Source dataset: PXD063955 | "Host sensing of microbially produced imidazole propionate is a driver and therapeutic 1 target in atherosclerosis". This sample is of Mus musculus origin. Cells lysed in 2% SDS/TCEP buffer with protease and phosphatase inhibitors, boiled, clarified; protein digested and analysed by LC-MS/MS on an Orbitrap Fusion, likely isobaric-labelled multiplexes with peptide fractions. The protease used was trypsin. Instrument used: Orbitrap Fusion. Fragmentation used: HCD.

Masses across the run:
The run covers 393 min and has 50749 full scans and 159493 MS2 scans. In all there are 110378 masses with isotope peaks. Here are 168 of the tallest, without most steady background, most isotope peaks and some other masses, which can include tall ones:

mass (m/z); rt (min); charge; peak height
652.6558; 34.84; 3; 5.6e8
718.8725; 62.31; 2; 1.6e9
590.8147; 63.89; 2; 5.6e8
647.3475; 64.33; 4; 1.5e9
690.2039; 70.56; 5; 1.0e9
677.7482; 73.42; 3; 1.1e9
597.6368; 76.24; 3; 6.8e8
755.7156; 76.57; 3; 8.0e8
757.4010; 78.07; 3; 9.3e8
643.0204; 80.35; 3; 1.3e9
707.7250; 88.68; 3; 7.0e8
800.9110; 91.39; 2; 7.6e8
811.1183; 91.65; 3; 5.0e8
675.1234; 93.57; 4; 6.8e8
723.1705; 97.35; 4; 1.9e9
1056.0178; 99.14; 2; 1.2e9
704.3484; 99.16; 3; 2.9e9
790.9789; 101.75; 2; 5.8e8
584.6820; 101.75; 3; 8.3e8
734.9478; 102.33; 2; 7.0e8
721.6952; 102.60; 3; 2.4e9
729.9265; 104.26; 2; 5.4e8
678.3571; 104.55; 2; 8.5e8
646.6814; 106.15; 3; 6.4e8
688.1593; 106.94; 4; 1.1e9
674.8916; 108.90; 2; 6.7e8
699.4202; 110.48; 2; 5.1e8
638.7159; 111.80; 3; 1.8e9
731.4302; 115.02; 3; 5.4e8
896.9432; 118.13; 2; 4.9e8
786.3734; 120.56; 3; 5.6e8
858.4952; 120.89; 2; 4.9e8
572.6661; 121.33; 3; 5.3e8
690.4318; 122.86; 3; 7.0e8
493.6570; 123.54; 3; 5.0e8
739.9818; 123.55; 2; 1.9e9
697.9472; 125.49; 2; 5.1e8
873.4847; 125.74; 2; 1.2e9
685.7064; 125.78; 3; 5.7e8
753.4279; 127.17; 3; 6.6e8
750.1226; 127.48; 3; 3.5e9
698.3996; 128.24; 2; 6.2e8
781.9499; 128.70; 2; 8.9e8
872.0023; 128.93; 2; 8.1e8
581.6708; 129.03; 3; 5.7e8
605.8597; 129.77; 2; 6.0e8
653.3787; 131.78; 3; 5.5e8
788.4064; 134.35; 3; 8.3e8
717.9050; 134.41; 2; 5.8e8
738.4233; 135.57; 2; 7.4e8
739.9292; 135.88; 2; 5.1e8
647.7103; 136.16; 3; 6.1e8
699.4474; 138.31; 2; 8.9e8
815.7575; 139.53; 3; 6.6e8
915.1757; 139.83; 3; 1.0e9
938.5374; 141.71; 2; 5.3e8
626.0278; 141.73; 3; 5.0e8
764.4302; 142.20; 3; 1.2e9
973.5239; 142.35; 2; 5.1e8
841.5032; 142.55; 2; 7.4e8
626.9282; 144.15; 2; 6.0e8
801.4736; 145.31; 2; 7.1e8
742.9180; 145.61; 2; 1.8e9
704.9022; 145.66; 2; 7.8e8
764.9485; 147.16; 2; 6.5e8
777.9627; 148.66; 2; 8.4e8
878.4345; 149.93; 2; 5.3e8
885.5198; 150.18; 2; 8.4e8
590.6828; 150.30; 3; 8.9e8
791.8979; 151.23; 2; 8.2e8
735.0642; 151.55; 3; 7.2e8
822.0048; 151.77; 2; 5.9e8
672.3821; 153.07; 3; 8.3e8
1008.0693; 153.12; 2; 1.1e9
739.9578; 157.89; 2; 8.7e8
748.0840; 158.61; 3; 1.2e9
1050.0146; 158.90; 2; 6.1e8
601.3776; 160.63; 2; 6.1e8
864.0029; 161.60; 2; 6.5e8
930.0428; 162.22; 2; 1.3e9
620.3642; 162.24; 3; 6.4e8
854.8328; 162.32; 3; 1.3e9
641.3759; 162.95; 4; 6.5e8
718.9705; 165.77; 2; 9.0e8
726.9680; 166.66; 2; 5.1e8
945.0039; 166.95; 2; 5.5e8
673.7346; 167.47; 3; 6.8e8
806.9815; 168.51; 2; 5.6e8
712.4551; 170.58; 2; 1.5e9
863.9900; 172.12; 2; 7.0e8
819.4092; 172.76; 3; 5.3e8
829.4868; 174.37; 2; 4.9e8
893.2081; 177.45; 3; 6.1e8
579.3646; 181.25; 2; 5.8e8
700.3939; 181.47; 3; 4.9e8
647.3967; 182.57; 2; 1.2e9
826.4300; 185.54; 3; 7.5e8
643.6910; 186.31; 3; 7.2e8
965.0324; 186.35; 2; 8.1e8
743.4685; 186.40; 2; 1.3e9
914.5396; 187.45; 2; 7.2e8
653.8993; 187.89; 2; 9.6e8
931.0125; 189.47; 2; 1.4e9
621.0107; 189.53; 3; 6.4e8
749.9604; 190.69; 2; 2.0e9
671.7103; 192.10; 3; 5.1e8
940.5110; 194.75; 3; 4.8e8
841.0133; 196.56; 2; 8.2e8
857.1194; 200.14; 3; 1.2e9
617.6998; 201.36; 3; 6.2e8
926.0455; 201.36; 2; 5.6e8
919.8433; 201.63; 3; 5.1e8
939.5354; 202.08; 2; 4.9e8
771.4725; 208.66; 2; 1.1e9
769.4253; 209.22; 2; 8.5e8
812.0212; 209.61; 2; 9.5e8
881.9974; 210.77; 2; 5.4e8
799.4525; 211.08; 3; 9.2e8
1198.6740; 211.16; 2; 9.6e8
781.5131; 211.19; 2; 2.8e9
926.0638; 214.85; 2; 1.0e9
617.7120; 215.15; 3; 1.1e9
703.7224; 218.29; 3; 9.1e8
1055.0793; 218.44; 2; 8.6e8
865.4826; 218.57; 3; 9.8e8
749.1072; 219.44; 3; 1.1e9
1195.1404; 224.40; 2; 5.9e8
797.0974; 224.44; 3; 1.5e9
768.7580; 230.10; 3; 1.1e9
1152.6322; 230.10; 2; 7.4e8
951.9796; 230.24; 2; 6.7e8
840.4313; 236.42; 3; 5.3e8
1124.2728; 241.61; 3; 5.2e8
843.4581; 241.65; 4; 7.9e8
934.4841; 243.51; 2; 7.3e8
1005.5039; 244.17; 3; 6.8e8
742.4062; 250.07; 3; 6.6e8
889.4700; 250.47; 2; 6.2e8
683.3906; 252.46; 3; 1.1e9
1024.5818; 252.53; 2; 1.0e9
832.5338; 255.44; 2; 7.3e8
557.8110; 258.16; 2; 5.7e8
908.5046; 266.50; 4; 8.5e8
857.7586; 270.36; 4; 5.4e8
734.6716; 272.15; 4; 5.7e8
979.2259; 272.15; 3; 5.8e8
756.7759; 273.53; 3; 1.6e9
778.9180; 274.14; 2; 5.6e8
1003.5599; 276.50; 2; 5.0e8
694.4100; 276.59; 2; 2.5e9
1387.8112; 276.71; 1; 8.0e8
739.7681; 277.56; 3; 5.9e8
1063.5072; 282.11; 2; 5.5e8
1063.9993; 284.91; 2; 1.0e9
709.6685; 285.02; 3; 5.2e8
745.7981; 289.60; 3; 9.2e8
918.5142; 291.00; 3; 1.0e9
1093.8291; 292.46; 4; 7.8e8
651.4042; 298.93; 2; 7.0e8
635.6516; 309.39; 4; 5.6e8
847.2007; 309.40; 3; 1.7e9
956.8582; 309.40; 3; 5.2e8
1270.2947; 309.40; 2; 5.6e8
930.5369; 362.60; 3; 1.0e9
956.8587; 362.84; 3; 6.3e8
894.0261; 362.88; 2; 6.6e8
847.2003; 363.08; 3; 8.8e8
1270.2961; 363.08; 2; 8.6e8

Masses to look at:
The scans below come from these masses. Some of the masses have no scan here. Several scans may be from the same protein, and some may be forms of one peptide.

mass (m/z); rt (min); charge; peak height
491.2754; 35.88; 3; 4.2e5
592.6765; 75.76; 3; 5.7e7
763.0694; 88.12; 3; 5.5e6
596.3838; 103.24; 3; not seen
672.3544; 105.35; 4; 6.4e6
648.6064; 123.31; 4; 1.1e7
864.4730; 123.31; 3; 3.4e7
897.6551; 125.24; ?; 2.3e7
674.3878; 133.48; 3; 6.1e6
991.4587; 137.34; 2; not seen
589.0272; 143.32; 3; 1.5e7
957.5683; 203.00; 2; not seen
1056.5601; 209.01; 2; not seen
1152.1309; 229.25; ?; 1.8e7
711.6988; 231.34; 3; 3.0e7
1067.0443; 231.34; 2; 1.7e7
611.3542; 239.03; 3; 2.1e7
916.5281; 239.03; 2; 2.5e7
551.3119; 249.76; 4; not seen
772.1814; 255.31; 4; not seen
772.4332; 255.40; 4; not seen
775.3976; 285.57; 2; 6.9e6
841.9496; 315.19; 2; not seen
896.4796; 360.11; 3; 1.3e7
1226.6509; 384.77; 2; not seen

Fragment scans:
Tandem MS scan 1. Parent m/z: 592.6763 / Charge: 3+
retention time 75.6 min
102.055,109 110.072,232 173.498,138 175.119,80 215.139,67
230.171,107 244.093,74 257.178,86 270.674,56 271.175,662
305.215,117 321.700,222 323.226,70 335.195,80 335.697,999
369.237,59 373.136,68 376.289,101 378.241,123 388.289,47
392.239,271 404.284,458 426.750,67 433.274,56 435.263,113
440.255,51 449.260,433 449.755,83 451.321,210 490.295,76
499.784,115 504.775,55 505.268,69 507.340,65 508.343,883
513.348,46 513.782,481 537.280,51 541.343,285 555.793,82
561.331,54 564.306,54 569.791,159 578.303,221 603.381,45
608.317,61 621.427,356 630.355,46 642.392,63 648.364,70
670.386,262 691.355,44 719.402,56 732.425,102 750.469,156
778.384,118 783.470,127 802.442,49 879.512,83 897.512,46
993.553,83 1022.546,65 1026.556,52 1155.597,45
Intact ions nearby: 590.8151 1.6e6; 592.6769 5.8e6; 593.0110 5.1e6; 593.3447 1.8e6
Candidate: [+304.2071]-VHELNEEIGK[+304.2071] - near certain
Protein: Putative RNA-binding protein Luc7-like 1 (Luc7l, Q9CYI4) (or a close relative)
Peak assignments: 451.321 [y1], 508.343 [y2], 621.427 [y3], 750.469 [y4], 879.512 [y5], 993.553 [y6], 404.284 [b1], 541.343 [b2], 271.175 [b2(2+)], 670.386 [b3], 335.697 [b3(2+)], 783.470 [b4], 392.239 [b4(2+)], 897.512 [b5], 449.260 [b5(2+)], 1026.556 [b6], 513.782 [b6(2+)], 1155.597 [b7], 578.303 [b7(2+)], 504.775 [b6-H2O(2+)], 505.268 [b6-NH3(2+)], 569.791 [b7-NH3(2+)], 376.289 [a1], 513.348 [a2], 642.392 [a3], 244.093 [internal-NE], 373.136 [internal-NEE], 102.055 [E immonium], 110.072 [H immonium], 305.215 [cleaved tag]

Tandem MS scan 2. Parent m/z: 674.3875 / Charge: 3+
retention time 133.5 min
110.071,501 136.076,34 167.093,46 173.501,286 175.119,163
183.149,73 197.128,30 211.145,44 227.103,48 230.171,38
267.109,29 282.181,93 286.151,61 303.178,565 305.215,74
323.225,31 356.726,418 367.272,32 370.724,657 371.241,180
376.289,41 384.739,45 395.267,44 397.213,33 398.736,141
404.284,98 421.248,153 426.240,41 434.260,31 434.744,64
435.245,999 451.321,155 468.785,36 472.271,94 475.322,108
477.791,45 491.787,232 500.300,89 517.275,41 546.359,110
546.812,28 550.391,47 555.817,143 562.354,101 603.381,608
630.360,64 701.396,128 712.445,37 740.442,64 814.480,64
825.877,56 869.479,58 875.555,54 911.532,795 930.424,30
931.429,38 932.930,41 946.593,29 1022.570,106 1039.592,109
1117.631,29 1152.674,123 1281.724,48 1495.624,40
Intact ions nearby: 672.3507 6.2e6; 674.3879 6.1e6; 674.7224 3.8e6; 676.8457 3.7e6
Candidate: [+304.2071]-VAAGHELQPLAIVDQR - near certain
Protein: Gap junction alpha-1 protein (Gja1, P23242)
Peak assignments: 175.119 [y1], 303.178 [y2], 517.275 [y4], 630.360 [y5], 701.396 [y6], 814.480 [y7], 911.532 [y8], 1039.592 [y9], 1152.674 [y10], 1281.724 [y11], 404.284 [b1], 475.322 [b2], 546.359 [b3], 603.381 [b4], 740.442 [b5], 370.724 [b5(2+)], 869.479 [b6], 435.245 [b6(2+)], 491.787 [b7(2+)], 555.817 [b8(2+)], 286.151 [y2-NH3], 398.736 [y7-H2O(2+)], 1022.570 [y9-NH3], 426.240 [b6-H2O(2+)], 546.812 [b8-H2O(2+)], 376.289 [a1], 712.445 [a5], 183.149 [internal-PL-CO], 211.145 [internal-PL], 267.109 [internal-HE], 282.181 [internal-PLA], 395.267 [internal-PLAI], 110.071 [H immonium], 305.215 [cleaved tag]

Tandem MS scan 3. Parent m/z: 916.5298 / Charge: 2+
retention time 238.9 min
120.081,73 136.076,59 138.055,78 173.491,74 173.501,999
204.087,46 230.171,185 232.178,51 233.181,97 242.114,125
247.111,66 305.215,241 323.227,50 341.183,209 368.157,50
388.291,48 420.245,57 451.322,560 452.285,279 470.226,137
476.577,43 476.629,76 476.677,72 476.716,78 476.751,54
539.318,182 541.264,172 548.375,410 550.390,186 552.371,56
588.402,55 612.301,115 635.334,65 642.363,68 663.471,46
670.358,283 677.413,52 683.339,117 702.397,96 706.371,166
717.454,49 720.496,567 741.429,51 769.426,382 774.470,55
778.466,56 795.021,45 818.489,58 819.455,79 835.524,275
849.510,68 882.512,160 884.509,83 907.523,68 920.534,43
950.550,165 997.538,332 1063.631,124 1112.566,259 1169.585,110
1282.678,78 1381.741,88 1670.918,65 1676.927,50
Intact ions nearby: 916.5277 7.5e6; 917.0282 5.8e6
Candidate: [+304.2071]-FSMVIDN[+0.9840]GIVK[+304.2071] - near certain
Protein: Peroxiredoxin-5, mitochondrial (Prdx5, P99029)
Peak assignments: 451.322 [y1], 550.390 [y2], 663.471 [y3], 720.496 [y4], 835.524 [y5], 950.550 [y6], 1063.631 [y7], 452.285 [b1], 539.318 [b2], 670.358 [b3], 769.426 [b4], 882.512 [b5], 997.538 [b6], 1112.566 [b7], 1169.585 [b8], 1282.678 [b9], 1381.741 [b10], 642.363 [a3], 741.429 [a4], 907.523 [precursor-H2O(2+)], 120.081 [F immonium], 305.215 [cleaved tag]

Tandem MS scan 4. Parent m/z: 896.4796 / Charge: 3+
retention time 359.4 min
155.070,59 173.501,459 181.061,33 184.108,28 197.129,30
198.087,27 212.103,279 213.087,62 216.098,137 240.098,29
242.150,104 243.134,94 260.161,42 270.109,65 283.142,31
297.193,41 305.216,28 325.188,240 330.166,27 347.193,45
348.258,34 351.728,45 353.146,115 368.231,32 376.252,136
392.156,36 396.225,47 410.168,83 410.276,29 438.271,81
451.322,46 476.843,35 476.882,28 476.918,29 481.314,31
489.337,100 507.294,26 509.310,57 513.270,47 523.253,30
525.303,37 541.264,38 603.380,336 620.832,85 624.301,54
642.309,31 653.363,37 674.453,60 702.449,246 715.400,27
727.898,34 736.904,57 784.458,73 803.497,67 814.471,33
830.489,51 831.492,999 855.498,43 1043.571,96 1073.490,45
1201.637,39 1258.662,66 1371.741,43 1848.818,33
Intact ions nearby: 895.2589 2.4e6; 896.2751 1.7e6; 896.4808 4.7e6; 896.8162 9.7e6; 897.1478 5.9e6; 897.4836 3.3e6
Candidate: [+304.2071]-ALNVEPDGTGLTC[+57.0215]SLAPNILSQL - near certain
Protein: Peroxiredoxin-5, mitochondrial (Prdx5, P99029)
Peak assignments: 260.161 [y2], 347.193 [y3], 784.458 [y7], 855.498 [y8], 376.252 [b1], 489.337 [b2], 603.380 [b3], 702.449 [b4], 831.492 [b5], 1043.571 [b7], 1201.637 [b9], 1258.662 [b10], 1371.741 [b11], 242.150 [y2-H2O], 243.134 [y2-NH3], 330.166 [y3-NH3], 814.471 [b5-NH3], 348.258 [a1], 674.453 [a4], 803.497 [a5], 184.108 [internal-PN-CO], 198.087 [internal-SQ-H2O], 212.103 [internal-PN], 213.087 [internal-PD], 216.098 [internal-SQ], 270.109 [internal-PDG], 283.142 [internal-APN], 325.188 [internal-PNI], 396.225 [internal-LAPN], 438.271 [internal-PNIL], 525.303 [internal-PNILS], 541.264 [internal-PDGTGL], 653.363 [internal-PNILSQ], 305.216 [cleaved tag]

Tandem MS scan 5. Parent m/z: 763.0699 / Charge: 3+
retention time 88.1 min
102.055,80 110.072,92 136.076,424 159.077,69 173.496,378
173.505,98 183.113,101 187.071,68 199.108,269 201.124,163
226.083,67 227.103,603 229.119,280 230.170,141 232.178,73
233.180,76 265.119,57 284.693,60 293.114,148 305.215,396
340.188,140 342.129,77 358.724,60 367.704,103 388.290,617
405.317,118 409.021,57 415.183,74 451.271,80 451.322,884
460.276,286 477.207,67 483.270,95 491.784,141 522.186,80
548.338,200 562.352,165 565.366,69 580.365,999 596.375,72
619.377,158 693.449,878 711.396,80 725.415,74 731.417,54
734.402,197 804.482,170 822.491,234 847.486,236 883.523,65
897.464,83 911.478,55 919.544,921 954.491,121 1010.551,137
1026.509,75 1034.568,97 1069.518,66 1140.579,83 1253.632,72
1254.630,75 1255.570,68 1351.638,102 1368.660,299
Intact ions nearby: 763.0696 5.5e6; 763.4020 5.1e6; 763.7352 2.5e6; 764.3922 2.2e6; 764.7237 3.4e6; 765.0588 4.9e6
Candidate: LDADK[+304.2071]YENDPELEK[+304.2071] - near certain
Protein: Acireductone dioxygenase (Adi1, Q99JT9)
Peak assignments: 451.322 [y1], 580.365 [y2], 693.449 [y3], 822.491 [y4], 919.544 [y5], 460.276 [y5(2+)], 1034.568 [y6], 229.119 [b2], 415.183 [b4], 847.486 [b5], 1010.551 [b6], 1253.632 [b8], 1368.660 [b9], 562.352 [y2-H2O], 804.482 [y4-H2O], 451.271 [y5-H2O(2+)], 1351.638 [b9-NH3], 201.124 [a2], 159.077 [internal-DA-CO], 187.071 [internal-DA], 199.108 [internal-PE-CO], 227.103 [internal-PE], 265.119 [internal-YE-CO], 293.114 [internal-YE], 340.188 [internal-PEL], 342.129 [internal-DPE], 522.186 [internal-YEND], 548.338 [internal-DK[+304.2071]], 596.375 [internal-K[+304.2071]Y], 619.377 [internal-ADK[+304.2071]], 711.396 [internal-DK[+304.2071]Y], 725.415 [internal-K[+304.2071]YE], 734.402 [internal-DADK[+304.2071]], 102.055 [E immonium], 136.076 [Y immonium], 305.215 [cleaved tag], 1254.630 [b8 isotope]

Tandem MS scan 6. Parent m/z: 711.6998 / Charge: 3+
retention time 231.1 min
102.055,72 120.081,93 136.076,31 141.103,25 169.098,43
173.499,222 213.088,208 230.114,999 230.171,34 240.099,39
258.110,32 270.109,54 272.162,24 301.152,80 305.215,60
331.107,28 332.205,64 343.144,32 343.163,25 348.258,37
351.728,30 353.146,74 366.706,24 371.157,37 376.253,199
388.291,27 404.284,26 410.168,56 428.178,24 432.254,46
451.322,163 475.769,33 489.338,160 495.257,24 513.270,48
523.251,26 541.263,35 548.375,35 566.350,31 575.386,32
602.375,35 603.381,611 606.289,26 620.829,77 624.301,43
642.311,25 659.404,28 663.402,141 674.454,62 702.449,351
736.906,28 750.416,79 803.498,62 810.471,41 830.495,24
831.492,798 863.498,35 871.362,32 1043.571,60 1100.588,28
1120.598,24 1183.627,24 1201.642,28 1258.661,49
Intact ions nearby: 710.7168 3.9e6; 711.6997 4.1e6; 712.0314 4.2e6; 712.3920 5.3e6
Compared with scan 4, this peptide measures about 554.34 Da lighter. The peaks in common include scan 4's b1, b2, b3, b4, b5, b7, b9 and b10. Shifted by that mass: scan 4's y7 to 230.114 (y2 here), y8 to 301.152 (y3 here).
Candidate: [+304.2071]-ALNVEPDGTGLTC[+57.0215]SLAPN - near certain
Protein: Peroxiredoxin-5, mitochondrial (Prdx5, P99029)
Peak assignments: 230.114 [y2], 301.152 [y3], 376.253 [b1], 489.338 [b2], 603.381 [b3], 702.449 [b4], 831.492 [b5], 1043.571 [b7], 1100.588 [b8], 1201.642 [b9], 1258.661 [b10], 213.088 [y2-NH3], 1183.627 [b9-H2O], 348.258 [a1], 575.386 [a3], 674.454 [a4], 803.498 [a5], 141.103 [internal-AP-CO], 169.098 [internal-AP], 270.109 [internal-PDG], 272.162 [internal-TGL], 343.163 [internal-NVE], 371.157 [internal-PDGT], 428.178 [internal-PDGTG], 541.263 [internal-PDGTGL], 102.055 [E immonium], 305.215 [cleaved tag]

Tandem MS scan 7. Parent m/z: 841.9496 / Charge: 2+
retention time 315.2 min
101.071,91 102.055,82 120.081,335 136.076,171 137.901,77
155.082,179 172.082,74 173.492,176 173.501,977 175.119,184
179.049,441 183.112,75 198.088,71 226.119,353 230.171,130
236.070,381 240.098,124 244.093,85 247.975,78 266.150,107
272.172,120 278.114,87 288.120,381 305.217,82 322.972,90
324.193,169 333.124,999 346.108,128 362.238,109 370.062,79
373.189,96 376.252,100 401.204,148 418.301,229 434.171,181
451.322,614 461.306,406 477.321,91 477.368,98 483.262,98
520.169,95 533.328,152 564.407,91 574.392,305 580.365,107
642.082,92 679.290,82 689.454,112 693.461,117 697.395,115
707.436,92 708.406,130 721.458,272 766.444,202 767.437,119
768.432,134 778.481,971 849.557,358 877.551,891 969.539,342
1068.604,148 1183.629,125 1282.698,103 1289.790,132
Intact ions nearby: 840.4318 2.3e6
Candidate: [+304.2071]-GVLFGVPGAFTPGC[+57.0215] - near certain
Protein: Peroxiredoxin-5, mitochondrial (Prdx5, P99029)
Peak assignments: 179.049 [y1], 236.070 [y2], 333.124 [y3], 434.171 [y4], 362.238 [b1], 461.306 [b2], 574.392 [b3], 721.458 [b4], 778.481 [b5], 877.551 [b6], 693.461 [a4], 849.557 [a6], 226.119 [internal-PGA], 373.189 [internal-PGAF], 120.081 [F immonium], 305.217 [cleaved tag]

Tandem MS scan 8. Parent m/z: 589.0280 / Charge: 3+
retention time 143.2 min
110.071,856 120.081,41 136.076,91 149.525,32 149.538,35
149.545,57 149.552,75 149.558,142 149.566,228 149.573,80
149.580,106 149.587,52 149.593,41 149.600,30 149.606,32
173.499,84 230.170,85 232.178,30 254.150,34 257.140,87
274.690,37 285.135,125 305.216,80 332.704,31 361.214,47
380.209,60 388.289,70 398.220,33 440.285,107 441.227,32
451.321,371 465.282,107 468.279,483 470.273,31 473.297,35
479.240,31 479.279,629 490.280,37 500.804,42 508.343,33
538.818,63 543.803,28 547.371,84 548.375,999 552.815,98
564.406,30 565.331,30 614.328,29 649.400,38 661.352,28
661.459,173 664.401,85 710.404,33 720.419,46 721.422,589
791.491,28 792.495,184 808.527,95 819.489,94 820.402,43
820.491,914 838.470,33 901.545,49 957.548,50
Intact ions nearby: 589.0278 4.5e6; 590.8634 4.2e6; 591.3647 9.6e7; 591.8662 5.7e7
Candidate: [+304.2071]-YPVGVHFLPK[+304.2071] - near certain
Protein: Adenosylhomocysteinase (Ahcy, P50247)
Peak assignments: 451.321 [y1], 548.375 [y2], 274.690 [y2(2+)], 661.459 [y3], 808.527 [y4], 473.297 [y5(2+)], 649.400 [y9(2+)], 468.279 [b1], 565.331 [b2], 664.401 [b3], 721.422 [b4], 820.491 [b5], 957.548 [b6], 479.279 [b6(2+)], 552.815 [b7(2+)], 470.273 [b6-H2O(2+)], 543.803 [b7-H2O(2+)], 440.285 [a1], 792.495 [a5], 254.150 [internal-PVG], 257.140 [internal-HF-CO], 285.135 [internal-HF], 398.220 [internal-HFL], 441.227 [internal-GVHF], 490.280 [internal-PVGVH], 110.071 [H immonium], 120.081 [F immonium], 136.076 [Y immonium], 305.216 [cleaved tag]

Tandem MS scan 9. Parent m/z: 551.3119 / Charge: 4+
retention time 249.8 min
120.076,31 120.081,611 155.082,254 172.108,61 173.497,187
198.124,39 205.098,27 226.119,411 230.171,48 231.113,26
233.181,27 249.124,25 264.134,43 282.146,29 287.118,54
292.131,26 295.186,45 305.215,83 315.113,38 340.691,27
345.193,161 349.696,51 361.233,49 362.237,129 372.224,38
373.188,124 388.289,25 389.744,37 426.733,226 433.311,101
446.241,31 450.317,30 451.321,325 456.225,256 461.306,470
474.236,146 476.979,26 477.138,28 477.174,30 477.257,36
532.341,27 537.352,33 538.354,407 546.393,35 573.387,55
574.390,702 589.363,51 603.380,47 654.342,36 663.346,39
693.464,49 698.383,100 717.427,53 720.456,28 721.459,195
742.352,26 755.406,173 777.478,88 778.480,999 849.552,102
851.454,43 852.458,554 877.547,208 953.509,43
Compared with scan 7, the neutral mass is about 519.33 Da heavier. Shared peaks include scan 7's b1, b2, b3, b4, b5 and b6. Moved by the same mass: scan 7's y1 to 698.383 (y3 here), y2 to 755.406 (y4 here), y3 to 852.458 (y5 here), y4 to 953.509 (y6 here).
Candidate: [+304.2071]-GVLFGVPGAFTPGC[+57.0215]SK[+304.2071] - near certain
Protein: Peroxiredoxin-5, mitochondrial (Prdx5, P99029)
Peak assignments: 451.321 [y1], 538.354 [y2], 698.383 [y3], 349.696 [y3(2+)], 755.406 [y4], 852.458 [y5], 426.733 [y5(2+)], 953.509 [y6], 477.257 [y6(2+)], 663.346 [y10(2+)], 362.237 [b1], 461.306 [b2], 574.390 [b3], 721.459 [b4], 778.480 [b5], 877.547 [b6], 340.691 [y3-H2O(2+)], 654.342 [y10-H2O(2+)], 433.311 [a2], 546.393 [a3], 693.464 [a4], 849.552 [a6], 155.082 [internal-PG], 205.098 [internal-FG], 226.119 [internal-PGA], 231.113 [internal-FT-H2O], 249.124 [internal-FT], 315.113 [internal-PGC[+57.0215]], 373.188 [internal-PGAF], 474.236 [internal-PGAFT], 120.081 [F immonium], 305.215 [cleaved tag]

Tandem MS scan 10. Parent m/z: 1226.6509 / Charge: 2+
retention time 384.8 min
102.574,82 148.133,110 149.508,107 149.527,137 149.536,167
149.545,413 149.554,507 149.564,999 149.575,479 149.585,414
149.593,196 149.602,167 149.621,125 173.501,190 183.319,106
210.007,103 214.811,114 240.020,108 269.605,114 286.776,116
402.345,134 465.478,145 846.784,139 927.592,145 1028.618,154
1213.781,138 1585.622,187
Candidate: none found

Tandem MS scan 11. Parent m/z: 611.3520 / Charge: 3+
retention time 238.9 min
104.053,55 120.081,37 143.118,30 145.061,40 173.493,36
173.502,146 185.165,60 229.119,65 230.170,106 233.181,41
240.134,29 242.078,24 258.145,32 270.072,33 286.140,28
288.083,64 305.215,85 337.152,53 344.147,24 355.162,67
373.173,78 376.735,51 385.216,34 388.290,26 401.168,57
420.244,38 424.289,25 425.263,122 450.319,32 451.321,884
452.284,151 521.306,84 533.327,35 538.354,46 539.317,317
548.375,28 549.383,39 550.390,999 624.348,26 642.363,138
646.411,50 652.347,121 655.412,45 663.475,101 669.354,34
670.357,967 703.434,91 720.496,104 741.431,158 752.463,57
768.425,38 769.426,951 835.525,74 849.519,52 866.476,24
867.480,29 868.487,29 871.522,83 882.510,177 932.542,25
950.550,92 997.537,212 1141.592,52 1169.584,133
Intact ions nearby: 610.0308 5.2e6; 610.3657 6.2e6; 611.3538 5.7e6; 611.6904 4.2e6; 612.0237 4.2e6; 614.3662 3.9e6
The same neutral mass as scan 3, at another charge and at about the same time. The peaks in common include scan 3's b6, b8, y1, y2, y3, y4, y5 and y6.
Candidate: [+304.2071]-FSMVIDN[+0.9840]GIVK[+304.2071] - near certain
Protein: Peroxiredoxin-5, mitochondrial (Prdx5, P99029)
Peak assignments: 451.321 [y1], 550.390 [y2], 663.475 [y3], 720.496 [y4], 835.525 [y5], 950.550 [y6], 452.284 [b1], 539.317 [b2], 670.357 [b3], 769.426 [b4], 882.510 [b5], 997.537 [b6], 1169.584 [b8], 932.542 [y6-H2O], 521.306 [b2-H2O], 652.347 [b3-H2O], 424.289 [a1], 642.363 [a3], 741.431 [a4], 1141.592 [a8], 229.119 [internal-ID], 286.140 [internal-N[+0.9840]GI], 288.083 [internal-DN[+0.9840]G], 344.147 [internal-IDN[+0.9840]], 401.168 [internal-IDN[+0.9840]G], 104.053 [M immonium], 120.081 [F immonium], 305.215 [cleaved tag]

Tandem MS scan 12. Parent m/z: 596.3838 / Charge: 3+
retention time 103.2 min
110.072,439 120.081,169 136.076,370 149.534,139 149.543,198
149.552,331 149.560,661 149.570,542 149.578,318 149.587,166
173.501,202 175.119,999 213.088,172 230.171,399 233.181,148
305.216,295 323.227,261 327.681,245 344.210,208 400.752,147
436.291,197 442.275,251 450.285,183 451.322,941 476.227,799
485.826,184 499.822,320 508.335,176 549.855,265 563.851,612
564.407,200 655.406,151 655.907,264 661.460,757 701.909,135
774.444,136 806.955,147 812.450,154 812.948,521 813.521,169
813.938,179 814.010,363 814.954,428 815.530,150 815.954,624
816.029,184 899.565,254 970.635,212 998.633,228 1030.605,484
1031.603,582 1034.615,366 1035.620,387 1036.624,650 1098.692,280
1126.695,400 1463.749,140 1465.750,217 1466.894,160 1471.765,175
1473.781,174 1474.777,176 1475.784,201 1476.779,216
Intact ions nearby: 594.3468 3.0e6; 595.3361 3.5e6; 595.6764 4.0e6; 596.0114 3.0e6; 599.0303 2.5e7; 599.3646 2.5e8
Candidate: [+304.2071]-RPEIVVQPLK[+304.2071] - near certain
Protein: MAGUK p55 subfamily member 7 (Mpp7, Q8BVD5)
Peak assignments: 451.322 [y1], 564.407 [y2], 661.460 [y3], 344.210 [b3(2+)], 400.752 [b4(2+)], 899.565 [b5], 450.285 [b5(2+)], 998.633 [b6], 499.822 [b6(2+)], 1126.695 [b7], 563.851 [b7(2+)], 970.635 [y6-NH3], 655.406 [y9-NH3(2+)], 1098.692 [a7], 305.216 [cleaved tag]

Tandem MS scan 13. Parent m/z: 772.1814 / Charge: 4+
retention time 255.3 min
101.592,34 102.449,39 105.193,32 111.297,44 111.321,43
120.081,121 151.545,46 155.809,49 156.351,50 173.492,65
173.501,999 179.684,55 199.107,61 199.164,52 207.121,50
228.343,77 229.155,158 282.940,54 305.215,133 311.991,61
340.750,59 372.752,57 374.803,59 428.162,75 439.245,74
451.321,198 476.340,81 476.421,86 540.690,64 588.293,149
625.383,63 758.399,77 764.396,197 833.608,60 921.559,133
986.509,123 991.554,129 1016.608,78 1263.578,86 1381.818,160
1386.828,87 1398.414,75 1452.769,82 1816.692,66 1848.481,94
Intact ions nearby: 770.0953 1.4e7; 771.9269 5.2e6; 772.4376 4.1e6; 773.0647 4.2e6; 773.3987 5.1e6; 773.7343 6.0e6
Candidate: [+304.2071]-VMDNLNLPK[+304.2071]PQQIDIAVPANMR - very likely
Protein: Persulfide dioxygenase ETHE1, mitochondrial (Ethe1, Q9DCM0)
Peak assignments: 588.293 [y5], 758.399 [y7], 986.509 [y9], 1452.769 [y13], 991.554 [y15(2+)], 764.396 [b4], 305.215 [cleaved tag]

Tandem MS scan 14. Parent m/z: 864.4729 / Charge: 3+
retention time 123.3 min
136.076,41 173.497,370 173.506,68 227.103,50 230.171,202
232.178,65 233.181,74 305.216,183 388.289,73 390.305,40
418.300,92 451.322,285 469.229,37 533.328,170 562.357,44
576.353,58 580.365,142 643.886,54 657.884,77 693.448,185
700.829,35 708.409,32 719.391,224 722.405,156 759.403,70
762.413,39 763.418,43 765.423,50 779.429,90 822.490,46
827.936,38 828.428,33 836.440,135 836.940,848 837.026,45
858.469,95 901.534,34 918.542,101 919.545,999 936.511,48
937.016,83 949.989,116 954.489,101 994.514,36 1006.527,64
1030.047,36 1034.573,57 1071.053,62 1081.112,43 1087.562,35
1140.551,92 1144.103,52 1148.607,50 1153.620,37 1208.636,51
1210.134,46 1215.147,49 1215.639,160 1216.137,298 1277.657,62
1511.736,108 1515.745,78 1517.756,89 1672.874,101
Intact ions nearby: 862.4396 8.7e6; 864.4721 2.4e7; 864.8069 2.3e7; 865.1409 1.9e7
Compared with scan 5, this peptide measures about 304.21 Da heavier. Recurring here: scan 5's y1, y2, y3, y4, y5 and y6. Shifted by that mass: that scan's b2 to 533.328, b4 to 719.391, b9 to 1672.874.
Candidate: [+304.2071]-LDADK[+304.2071]YENDPELEK[+304.2071] - near certain
Protein: Acireductone dioxygenase (Adi1, Q99JT9)
Peak assignments: 451.322 [y1], 580.365 [y2], 693.448 [y3], 822.490 [y4], 919.545 [y5], 1034.573 [y6], 1148.607 [y7], 1277.657 [y8], 937.016 [y10(2+)], 1030.047 [y12(2+)], 1087.562 [y13(2+)], 418.300 [b1], 533.328 [b2], 719.391 [b4], 576.353 [b5(2+)], 657.884 [b6(2+)], 722.405 [b7(2+)], 779.429 [b8(2+)], 1672.874 [b9], 836.940 [b9(2+)], 949.989 [b11(2+)], 1006.527 [b12(2+)], 1071.053 [b13(2+)], 562.357 [y2-H2O], 901.534 [y5-H2O], 827.936 [b9-H2O(2+)], 828.428 [b9-NH3(2+)], 390.305 [a1], 858.469 [precursor-H2O(3+)], 227.103 [internal-PE], 469.229 [internal-PELE], 136.076 [Y immonium], 305.216 [cleaved tag]

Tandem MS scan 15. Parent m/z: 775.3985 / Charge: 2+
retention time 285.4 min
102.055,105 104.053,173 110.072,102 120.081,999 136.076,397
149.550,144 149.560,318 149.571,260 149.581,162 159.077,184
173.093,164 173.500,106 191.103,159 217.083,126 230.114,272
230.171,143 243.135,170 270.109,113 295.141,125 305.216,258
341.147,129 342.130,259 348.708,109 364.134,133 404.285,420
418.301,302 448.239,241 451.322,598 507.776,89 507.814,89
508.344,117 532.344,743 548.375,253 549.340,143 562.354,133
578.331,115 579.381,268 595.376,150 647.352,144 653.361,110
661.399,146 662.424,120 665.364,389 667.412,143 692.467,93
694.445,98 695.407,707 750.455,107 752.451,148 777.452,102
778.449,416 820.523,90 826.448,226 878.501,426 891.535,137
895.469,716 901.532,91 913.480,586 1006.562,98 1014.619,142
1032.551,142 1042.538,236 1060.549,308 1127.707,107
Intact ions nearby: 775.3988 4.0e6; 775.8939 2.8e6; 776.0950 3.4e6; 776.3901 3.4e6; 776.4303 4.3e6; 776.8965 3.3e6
Candidate: [+304.2071]-VQYMSFLEGTA - near certain
Protein: Acireductone dioxygenase (Adi1, Q99JT9)
Peak assignments: 191.103 [y2], 404.285 [b1], 532.344 [b2], 695.407 [b3], 826.448 [b4], 913.480 [b5], 1060.549 [b6], 173.093 [y2-H2O], 230.114 [y3-H2O], 895.469 [b5-H2O], 1042.538 [b6-H2O], 667.412 [a3], 1032.551 [a6], 159.077 [internal-GT], 243.135 [internal-LE], 102.055 [E immonium], 104.053 [M immonium], 120.081 [F immonium], 136.076 [Y immonium], 305.216 [cleaved tag]
Likely interfering peptide: [+304.2071]-LC[+57.0215]SLLDSEDYNTC[+57.0215]EGAFGALQK[+304.2071], charge 4, m/z 775.64; its peaks: 451.322 [y1], 578.331 [b2], 579.381 [y2], 665.364 [b3], 692.467 [y3], 778.449 [b4], 820.523 [y5], 891.535 [b5], 1006.562 [b6]

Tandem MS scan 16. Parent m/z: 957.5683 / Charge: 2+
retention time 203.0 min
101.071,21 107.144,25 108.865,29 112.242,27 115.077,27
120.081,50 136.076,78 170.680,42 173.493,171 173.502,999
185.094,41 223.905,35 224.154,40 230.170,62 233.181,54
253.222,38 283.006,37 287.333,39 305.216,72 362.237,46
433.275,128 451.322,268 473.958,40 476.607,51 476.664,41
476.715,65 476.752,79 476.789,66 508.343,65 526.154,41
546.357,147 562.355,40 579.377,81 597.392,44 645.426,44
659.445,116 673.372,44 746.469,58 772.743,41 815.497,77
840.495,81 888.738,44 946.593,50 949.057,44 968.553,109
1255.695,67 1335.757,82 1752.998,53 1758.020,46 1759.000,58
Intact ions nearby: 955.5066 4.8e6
Candidate: [+304.2071]-GALLSSIQNFQK[+304.2071] - near certain
Protein: PX domain-containing protein kinase-like protein (Pxk, Q8BX57)
Peak assignments: 451.322 [y1], 579.377 [y2], 840.495 [y4], 968.553 [y5], 1255.695 [y8], 362.237 [b1], 433.275 [b2], 546.357 [b3], 659.445 [b4], 746.469 [b5], 946.593 [b7], 1335.757 [b10], 562.355 [y2-NH3], 815.497 [b6-H2O], 949.057 [precursor-NH3(2+)], 101.071 [Q immonium], 120.081 [F immonium], 305.216 [cleaved tag]

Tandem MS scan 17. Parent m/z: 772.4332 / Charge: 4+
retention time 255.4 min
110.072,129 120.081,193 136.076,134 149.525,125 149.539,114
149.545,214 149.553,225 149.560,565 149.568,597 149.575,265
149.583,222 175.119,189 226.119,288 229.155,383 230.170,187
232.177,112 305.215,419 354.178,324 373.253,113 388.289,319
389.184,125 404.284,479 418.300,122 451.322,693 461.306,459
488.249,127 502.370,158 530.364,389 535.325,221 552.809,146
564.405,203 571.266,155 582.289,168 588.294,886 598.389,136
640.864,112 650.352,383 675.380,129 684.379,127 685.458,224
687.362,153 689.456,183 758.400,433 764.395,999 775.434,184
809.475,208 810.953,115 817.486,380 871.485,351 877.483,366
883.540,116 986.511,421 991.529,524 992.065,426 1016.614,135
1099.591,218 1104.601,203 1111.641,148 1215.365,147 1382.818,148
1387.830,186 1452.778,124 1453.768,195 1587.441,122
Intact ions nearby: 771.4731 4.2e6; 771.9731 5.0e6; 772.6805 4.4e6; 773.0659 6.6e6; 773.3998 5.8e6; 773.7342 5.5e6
Candidate: [+304.2071]-VMDNLNLPK[+304.2071]PQQIDIAVPANMR via the M+1 peak - likely / [+304.2071]-VMDNLNLPK[+304.2071]PQQ[+0.9840]IDIAVPANMR - long shot / [+304.2071]-VMDNLNLPK[+304.2071]PQ[+0.9840]QIDIAVPANMR - long shot
The extra dalton could be deamidation or an isotope peak.
Protein: Persulfide dioxygenase ETHE1, mitochondrial (Ethe1, Q9DCM0)
Peak assignments under the best match: 175.119 [y1], 588.294 [y5], 687.362 [y6], 758.400 [y7], 871.485 [y8], 986.511 [y9], 1099.591 [y10], 1452.778 [y13], 404.284 [b1], 535.325 [b2], 650.352 [b3], 764.395 [b4], 877.483 [b5], 991.529 [b6], 1104.601 [b7], 817.486 [b9(2+)], 571.266 [y5-NH3], 354.178 [internal-PQQ], 582.289 [internal-PQQID], 883.540 [internal-PK[+304.2071]PQQ], 305.215 [cleaved tag]

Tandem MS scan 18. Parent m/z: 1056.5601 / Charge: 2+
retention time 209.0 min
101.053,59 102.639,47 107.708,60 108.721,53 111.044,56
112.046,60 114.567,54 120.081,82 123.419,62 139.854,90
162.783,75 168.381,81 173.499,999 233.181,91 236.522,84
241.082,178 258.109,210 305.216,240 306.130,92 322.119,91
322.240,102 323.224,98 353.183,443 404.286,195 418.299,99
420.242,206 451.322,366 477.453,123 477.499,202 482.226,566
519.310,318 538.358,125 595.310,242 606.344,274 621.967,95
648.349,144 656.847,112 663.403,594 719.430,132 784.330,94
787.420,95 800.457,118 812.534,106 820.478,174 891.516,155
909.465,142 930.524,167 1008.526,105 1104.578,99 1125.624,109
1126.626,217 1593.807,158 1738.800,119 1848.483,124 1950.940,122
Candidate: [+304.2071]-VDEFNVSSPQFVGNLR - very likely
Protein: Cyclin-H (Ccnh, Q61458)
Peak assignments: 930.524 [y8], 1104.578 [y10], 1593.807 [y14], 404.286 [b1], 519.310 [b2], 648.349 [b3], 909.465 [b5], 1008.526 [b6], 120.081 [F immonium], 305.216 [cleaved tag]

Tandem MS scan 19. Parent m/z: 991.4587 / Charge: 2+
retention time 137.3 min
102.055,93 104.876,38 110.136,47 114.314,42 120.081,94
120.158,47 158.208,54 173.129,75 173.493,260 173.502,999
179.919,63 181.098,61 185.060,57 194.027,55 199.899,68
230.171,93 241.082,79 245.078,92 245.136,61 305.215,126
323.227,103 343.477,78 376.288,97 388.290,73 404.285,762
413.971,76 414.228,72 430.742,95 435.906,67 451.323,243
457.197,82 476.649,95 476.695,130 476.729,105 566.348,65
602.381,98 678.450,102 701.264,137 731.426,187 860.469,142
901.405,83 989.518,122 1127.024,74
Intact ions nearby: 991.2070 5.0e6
Candidate: unknown

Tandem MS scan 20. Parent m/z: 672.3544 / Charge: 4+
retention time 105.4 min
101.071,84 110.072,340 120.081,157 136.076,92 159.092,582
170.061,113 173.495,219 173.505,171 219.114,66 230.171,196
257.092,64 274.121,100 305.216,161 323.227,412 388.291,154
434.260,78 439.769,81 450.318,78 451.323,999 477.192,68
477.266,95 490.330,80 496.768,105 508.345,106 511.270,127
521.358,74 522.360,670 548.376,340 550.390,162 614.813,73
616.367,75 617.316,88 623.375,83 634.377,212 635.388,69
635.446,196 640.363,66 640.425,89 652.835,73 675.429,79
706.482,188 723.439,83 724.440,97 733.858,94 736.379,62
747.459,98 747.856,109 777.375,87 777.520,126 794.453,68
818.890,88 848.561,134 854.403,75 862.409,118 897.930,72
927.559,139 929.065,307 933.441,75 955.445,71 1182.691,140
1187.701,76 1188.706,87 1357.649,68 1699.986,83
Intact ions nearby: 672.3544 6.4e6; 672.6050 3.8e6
Candidate: [+304.2071]-WSSC[+57.0215]NIFSTQDHAAAAIAK[+304.2071] - very likely
Protein: Adenosylhomocysteinase (Ahcy, P50247)
Peak assignments: 451.323 [y1], 522.360 [y2], 635.446 [y3], 706.482 [y4], 777.520 [y5], 848.561 [y6], 955.445 [b14(2+)], 101.071 [Q immonium], 110.072 [H immonium], 120.081 [F immonium], 159.092 [W immonium], 305.216 [cleaved tag]

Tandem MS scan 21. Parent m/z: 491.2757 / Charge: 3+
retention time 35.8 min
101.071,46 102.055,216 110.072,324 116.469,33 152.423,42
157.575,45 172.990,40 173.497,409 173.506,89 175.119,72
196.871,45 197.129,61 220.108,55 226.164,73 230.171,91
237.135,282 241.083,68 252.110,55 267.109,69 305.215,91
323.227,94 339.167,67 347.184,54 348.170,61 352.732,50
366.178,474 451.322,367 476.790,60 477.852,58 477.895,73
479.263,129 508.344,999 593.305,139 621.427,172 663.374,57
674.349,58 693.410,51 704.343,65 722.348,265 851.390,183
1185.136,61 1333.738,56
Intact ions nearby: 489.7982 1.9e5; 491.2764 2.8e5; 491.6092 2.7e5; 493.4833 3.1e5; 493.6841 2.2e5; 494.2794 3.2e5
Compared with scan 1, this peptide measures about 304.20 Da lighter. Shared peaks include that scan's y1, y2 and y3. Moved by the same mass: that scan's b2 to 237.135, b3 to 366.178, b4 to 479.263, b5 to 593.305, b6 to 722.348.
Candidate: VHELNEEIGK[+304.2071] - near certain
Protein: Putative RNA-binding protein Luc7-like 1 (Luc7l, Q9CYI4) (or a close relative)
Peak assignments: 451.322 [y1], 226.164 [y1(2+)], 508.344 [y2], 621.427 [y3], 237.135 [b2], 366.178 [b3], 479.263 [b4], 593.305 [b5], 722.348 [b6], 851.390 [b7], 348.170 [b3-H2O], 704.343 [b6-H2O], 267.109 [internal-HE], 102.055 [E immonium], 110.072 [H immonium], 305.215 [cleaved tag]

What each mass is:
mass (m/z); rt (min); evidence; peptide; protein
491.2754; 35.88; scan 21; VHELNEEIGK[+304.2071]; Luc7l (or a close relative)
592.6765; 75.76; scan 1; [+304.2071]-VHELNEEIGK[+304.2071]; Luc7l (or a close relative)
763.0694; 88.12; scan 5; LDADK[+304.2071]YENDPELEK[+304.2071]; Adi1
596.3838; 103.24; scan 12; [+304.2071]-RPEIVVQPLK[+304.2071]; Mpp7
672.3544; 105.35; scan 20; [+304.2071]-WSSC[+57.0215]NIFSTQDHAAAAIAK[+304.2071]; Ahcy
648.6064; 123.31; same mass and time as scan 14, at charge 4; [+304.2071]-LDADK[+304.2071]YENDPELEK[+304.2071]; Adi1
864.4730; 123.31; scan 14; [+304.2071]-LDADK[+304.2071]YENDPELEK[+304.2071]; Adi1
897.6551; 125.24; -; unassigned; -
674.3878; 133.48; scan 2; [+304.2071]-VAAGHELQPLAIVDQR; Gja1
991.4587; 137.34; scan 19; unassigned; -
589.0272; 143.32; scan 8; [+304.2071]-YPVGVHFLPK[+304.2071]; Ahcy
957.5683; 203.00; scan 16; [+304.2071]-GALLSSIQNFQK[+304.2071]; Pxk
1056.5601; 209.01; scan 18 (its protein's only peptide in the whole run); [+304.2071]-VDEFNVSSPQFVGNLR; Ccnh (rests on one peptide)
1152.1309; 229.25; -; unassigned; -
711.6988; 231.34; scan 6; [+304.2071]-ALNVEPDGTGLTC[+57.0215]SLAPN; Prdx5
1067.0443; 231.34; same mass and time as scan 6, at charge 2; [+304.2071]-ALNVEPDGTGLTC[+57.0215]SLAPN; Prdx5
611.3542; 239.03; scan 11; [+304.2071]-FSMVIDN[+0.9840]GIVK[+304.2071]; Prdx5
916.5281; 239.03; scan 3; [+304.2071]-FSMVIDN[+0.9840]GIVK[+304.2071]; Prdx5
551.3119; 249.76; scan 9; [+304.2071]-GVLFGVPGAFTPGC[+57.0215]SK[+304.2071]; Prdx5
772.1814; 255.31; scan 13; [+304.2071]-VMDNLNLPK[+304.2071]PQQIDIAVPANMR; Ethe1
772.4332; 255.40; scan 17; [+304.2071]-VMDNLNLPK[+304.2071]PQQIDIAVPANMR via the M+1 peak (uncertain); Ethe1
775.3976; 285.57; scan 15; [+304.2071]-VQYMSFLEGTA; Adi1
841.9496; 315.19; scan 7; [+304.2071]-GVLFGVPGAFTPGC[+57.0215]; Prdx5
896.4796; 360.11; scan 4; [+304.2071]-ALNVEPDGTGLTC[+57.0215]SLAPNILSQL; Prdx5
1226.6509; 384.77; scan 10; unassigned; -

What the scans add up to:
- Scans 3, 4, 6, 7, 9 and 11: 5 peptides of Peroxiredoxin-5, mitochondrial (Prdx5, P99029). These scans cover residues 83-98 and 177-210 of its 210 residues.
- Scans 5, 14 and 15: 2 peptides of Acireductone dioxygenase (Adi1, Q99JT9). These scans cover residues 41-54 and 169-179 of its 179 residues.
- Scans 8 and 20: 2 peptides of Adenosylhomocysteinase (Ahcy, P50247). These scans cover residues 76-94 and 379-388 of its 432 residues.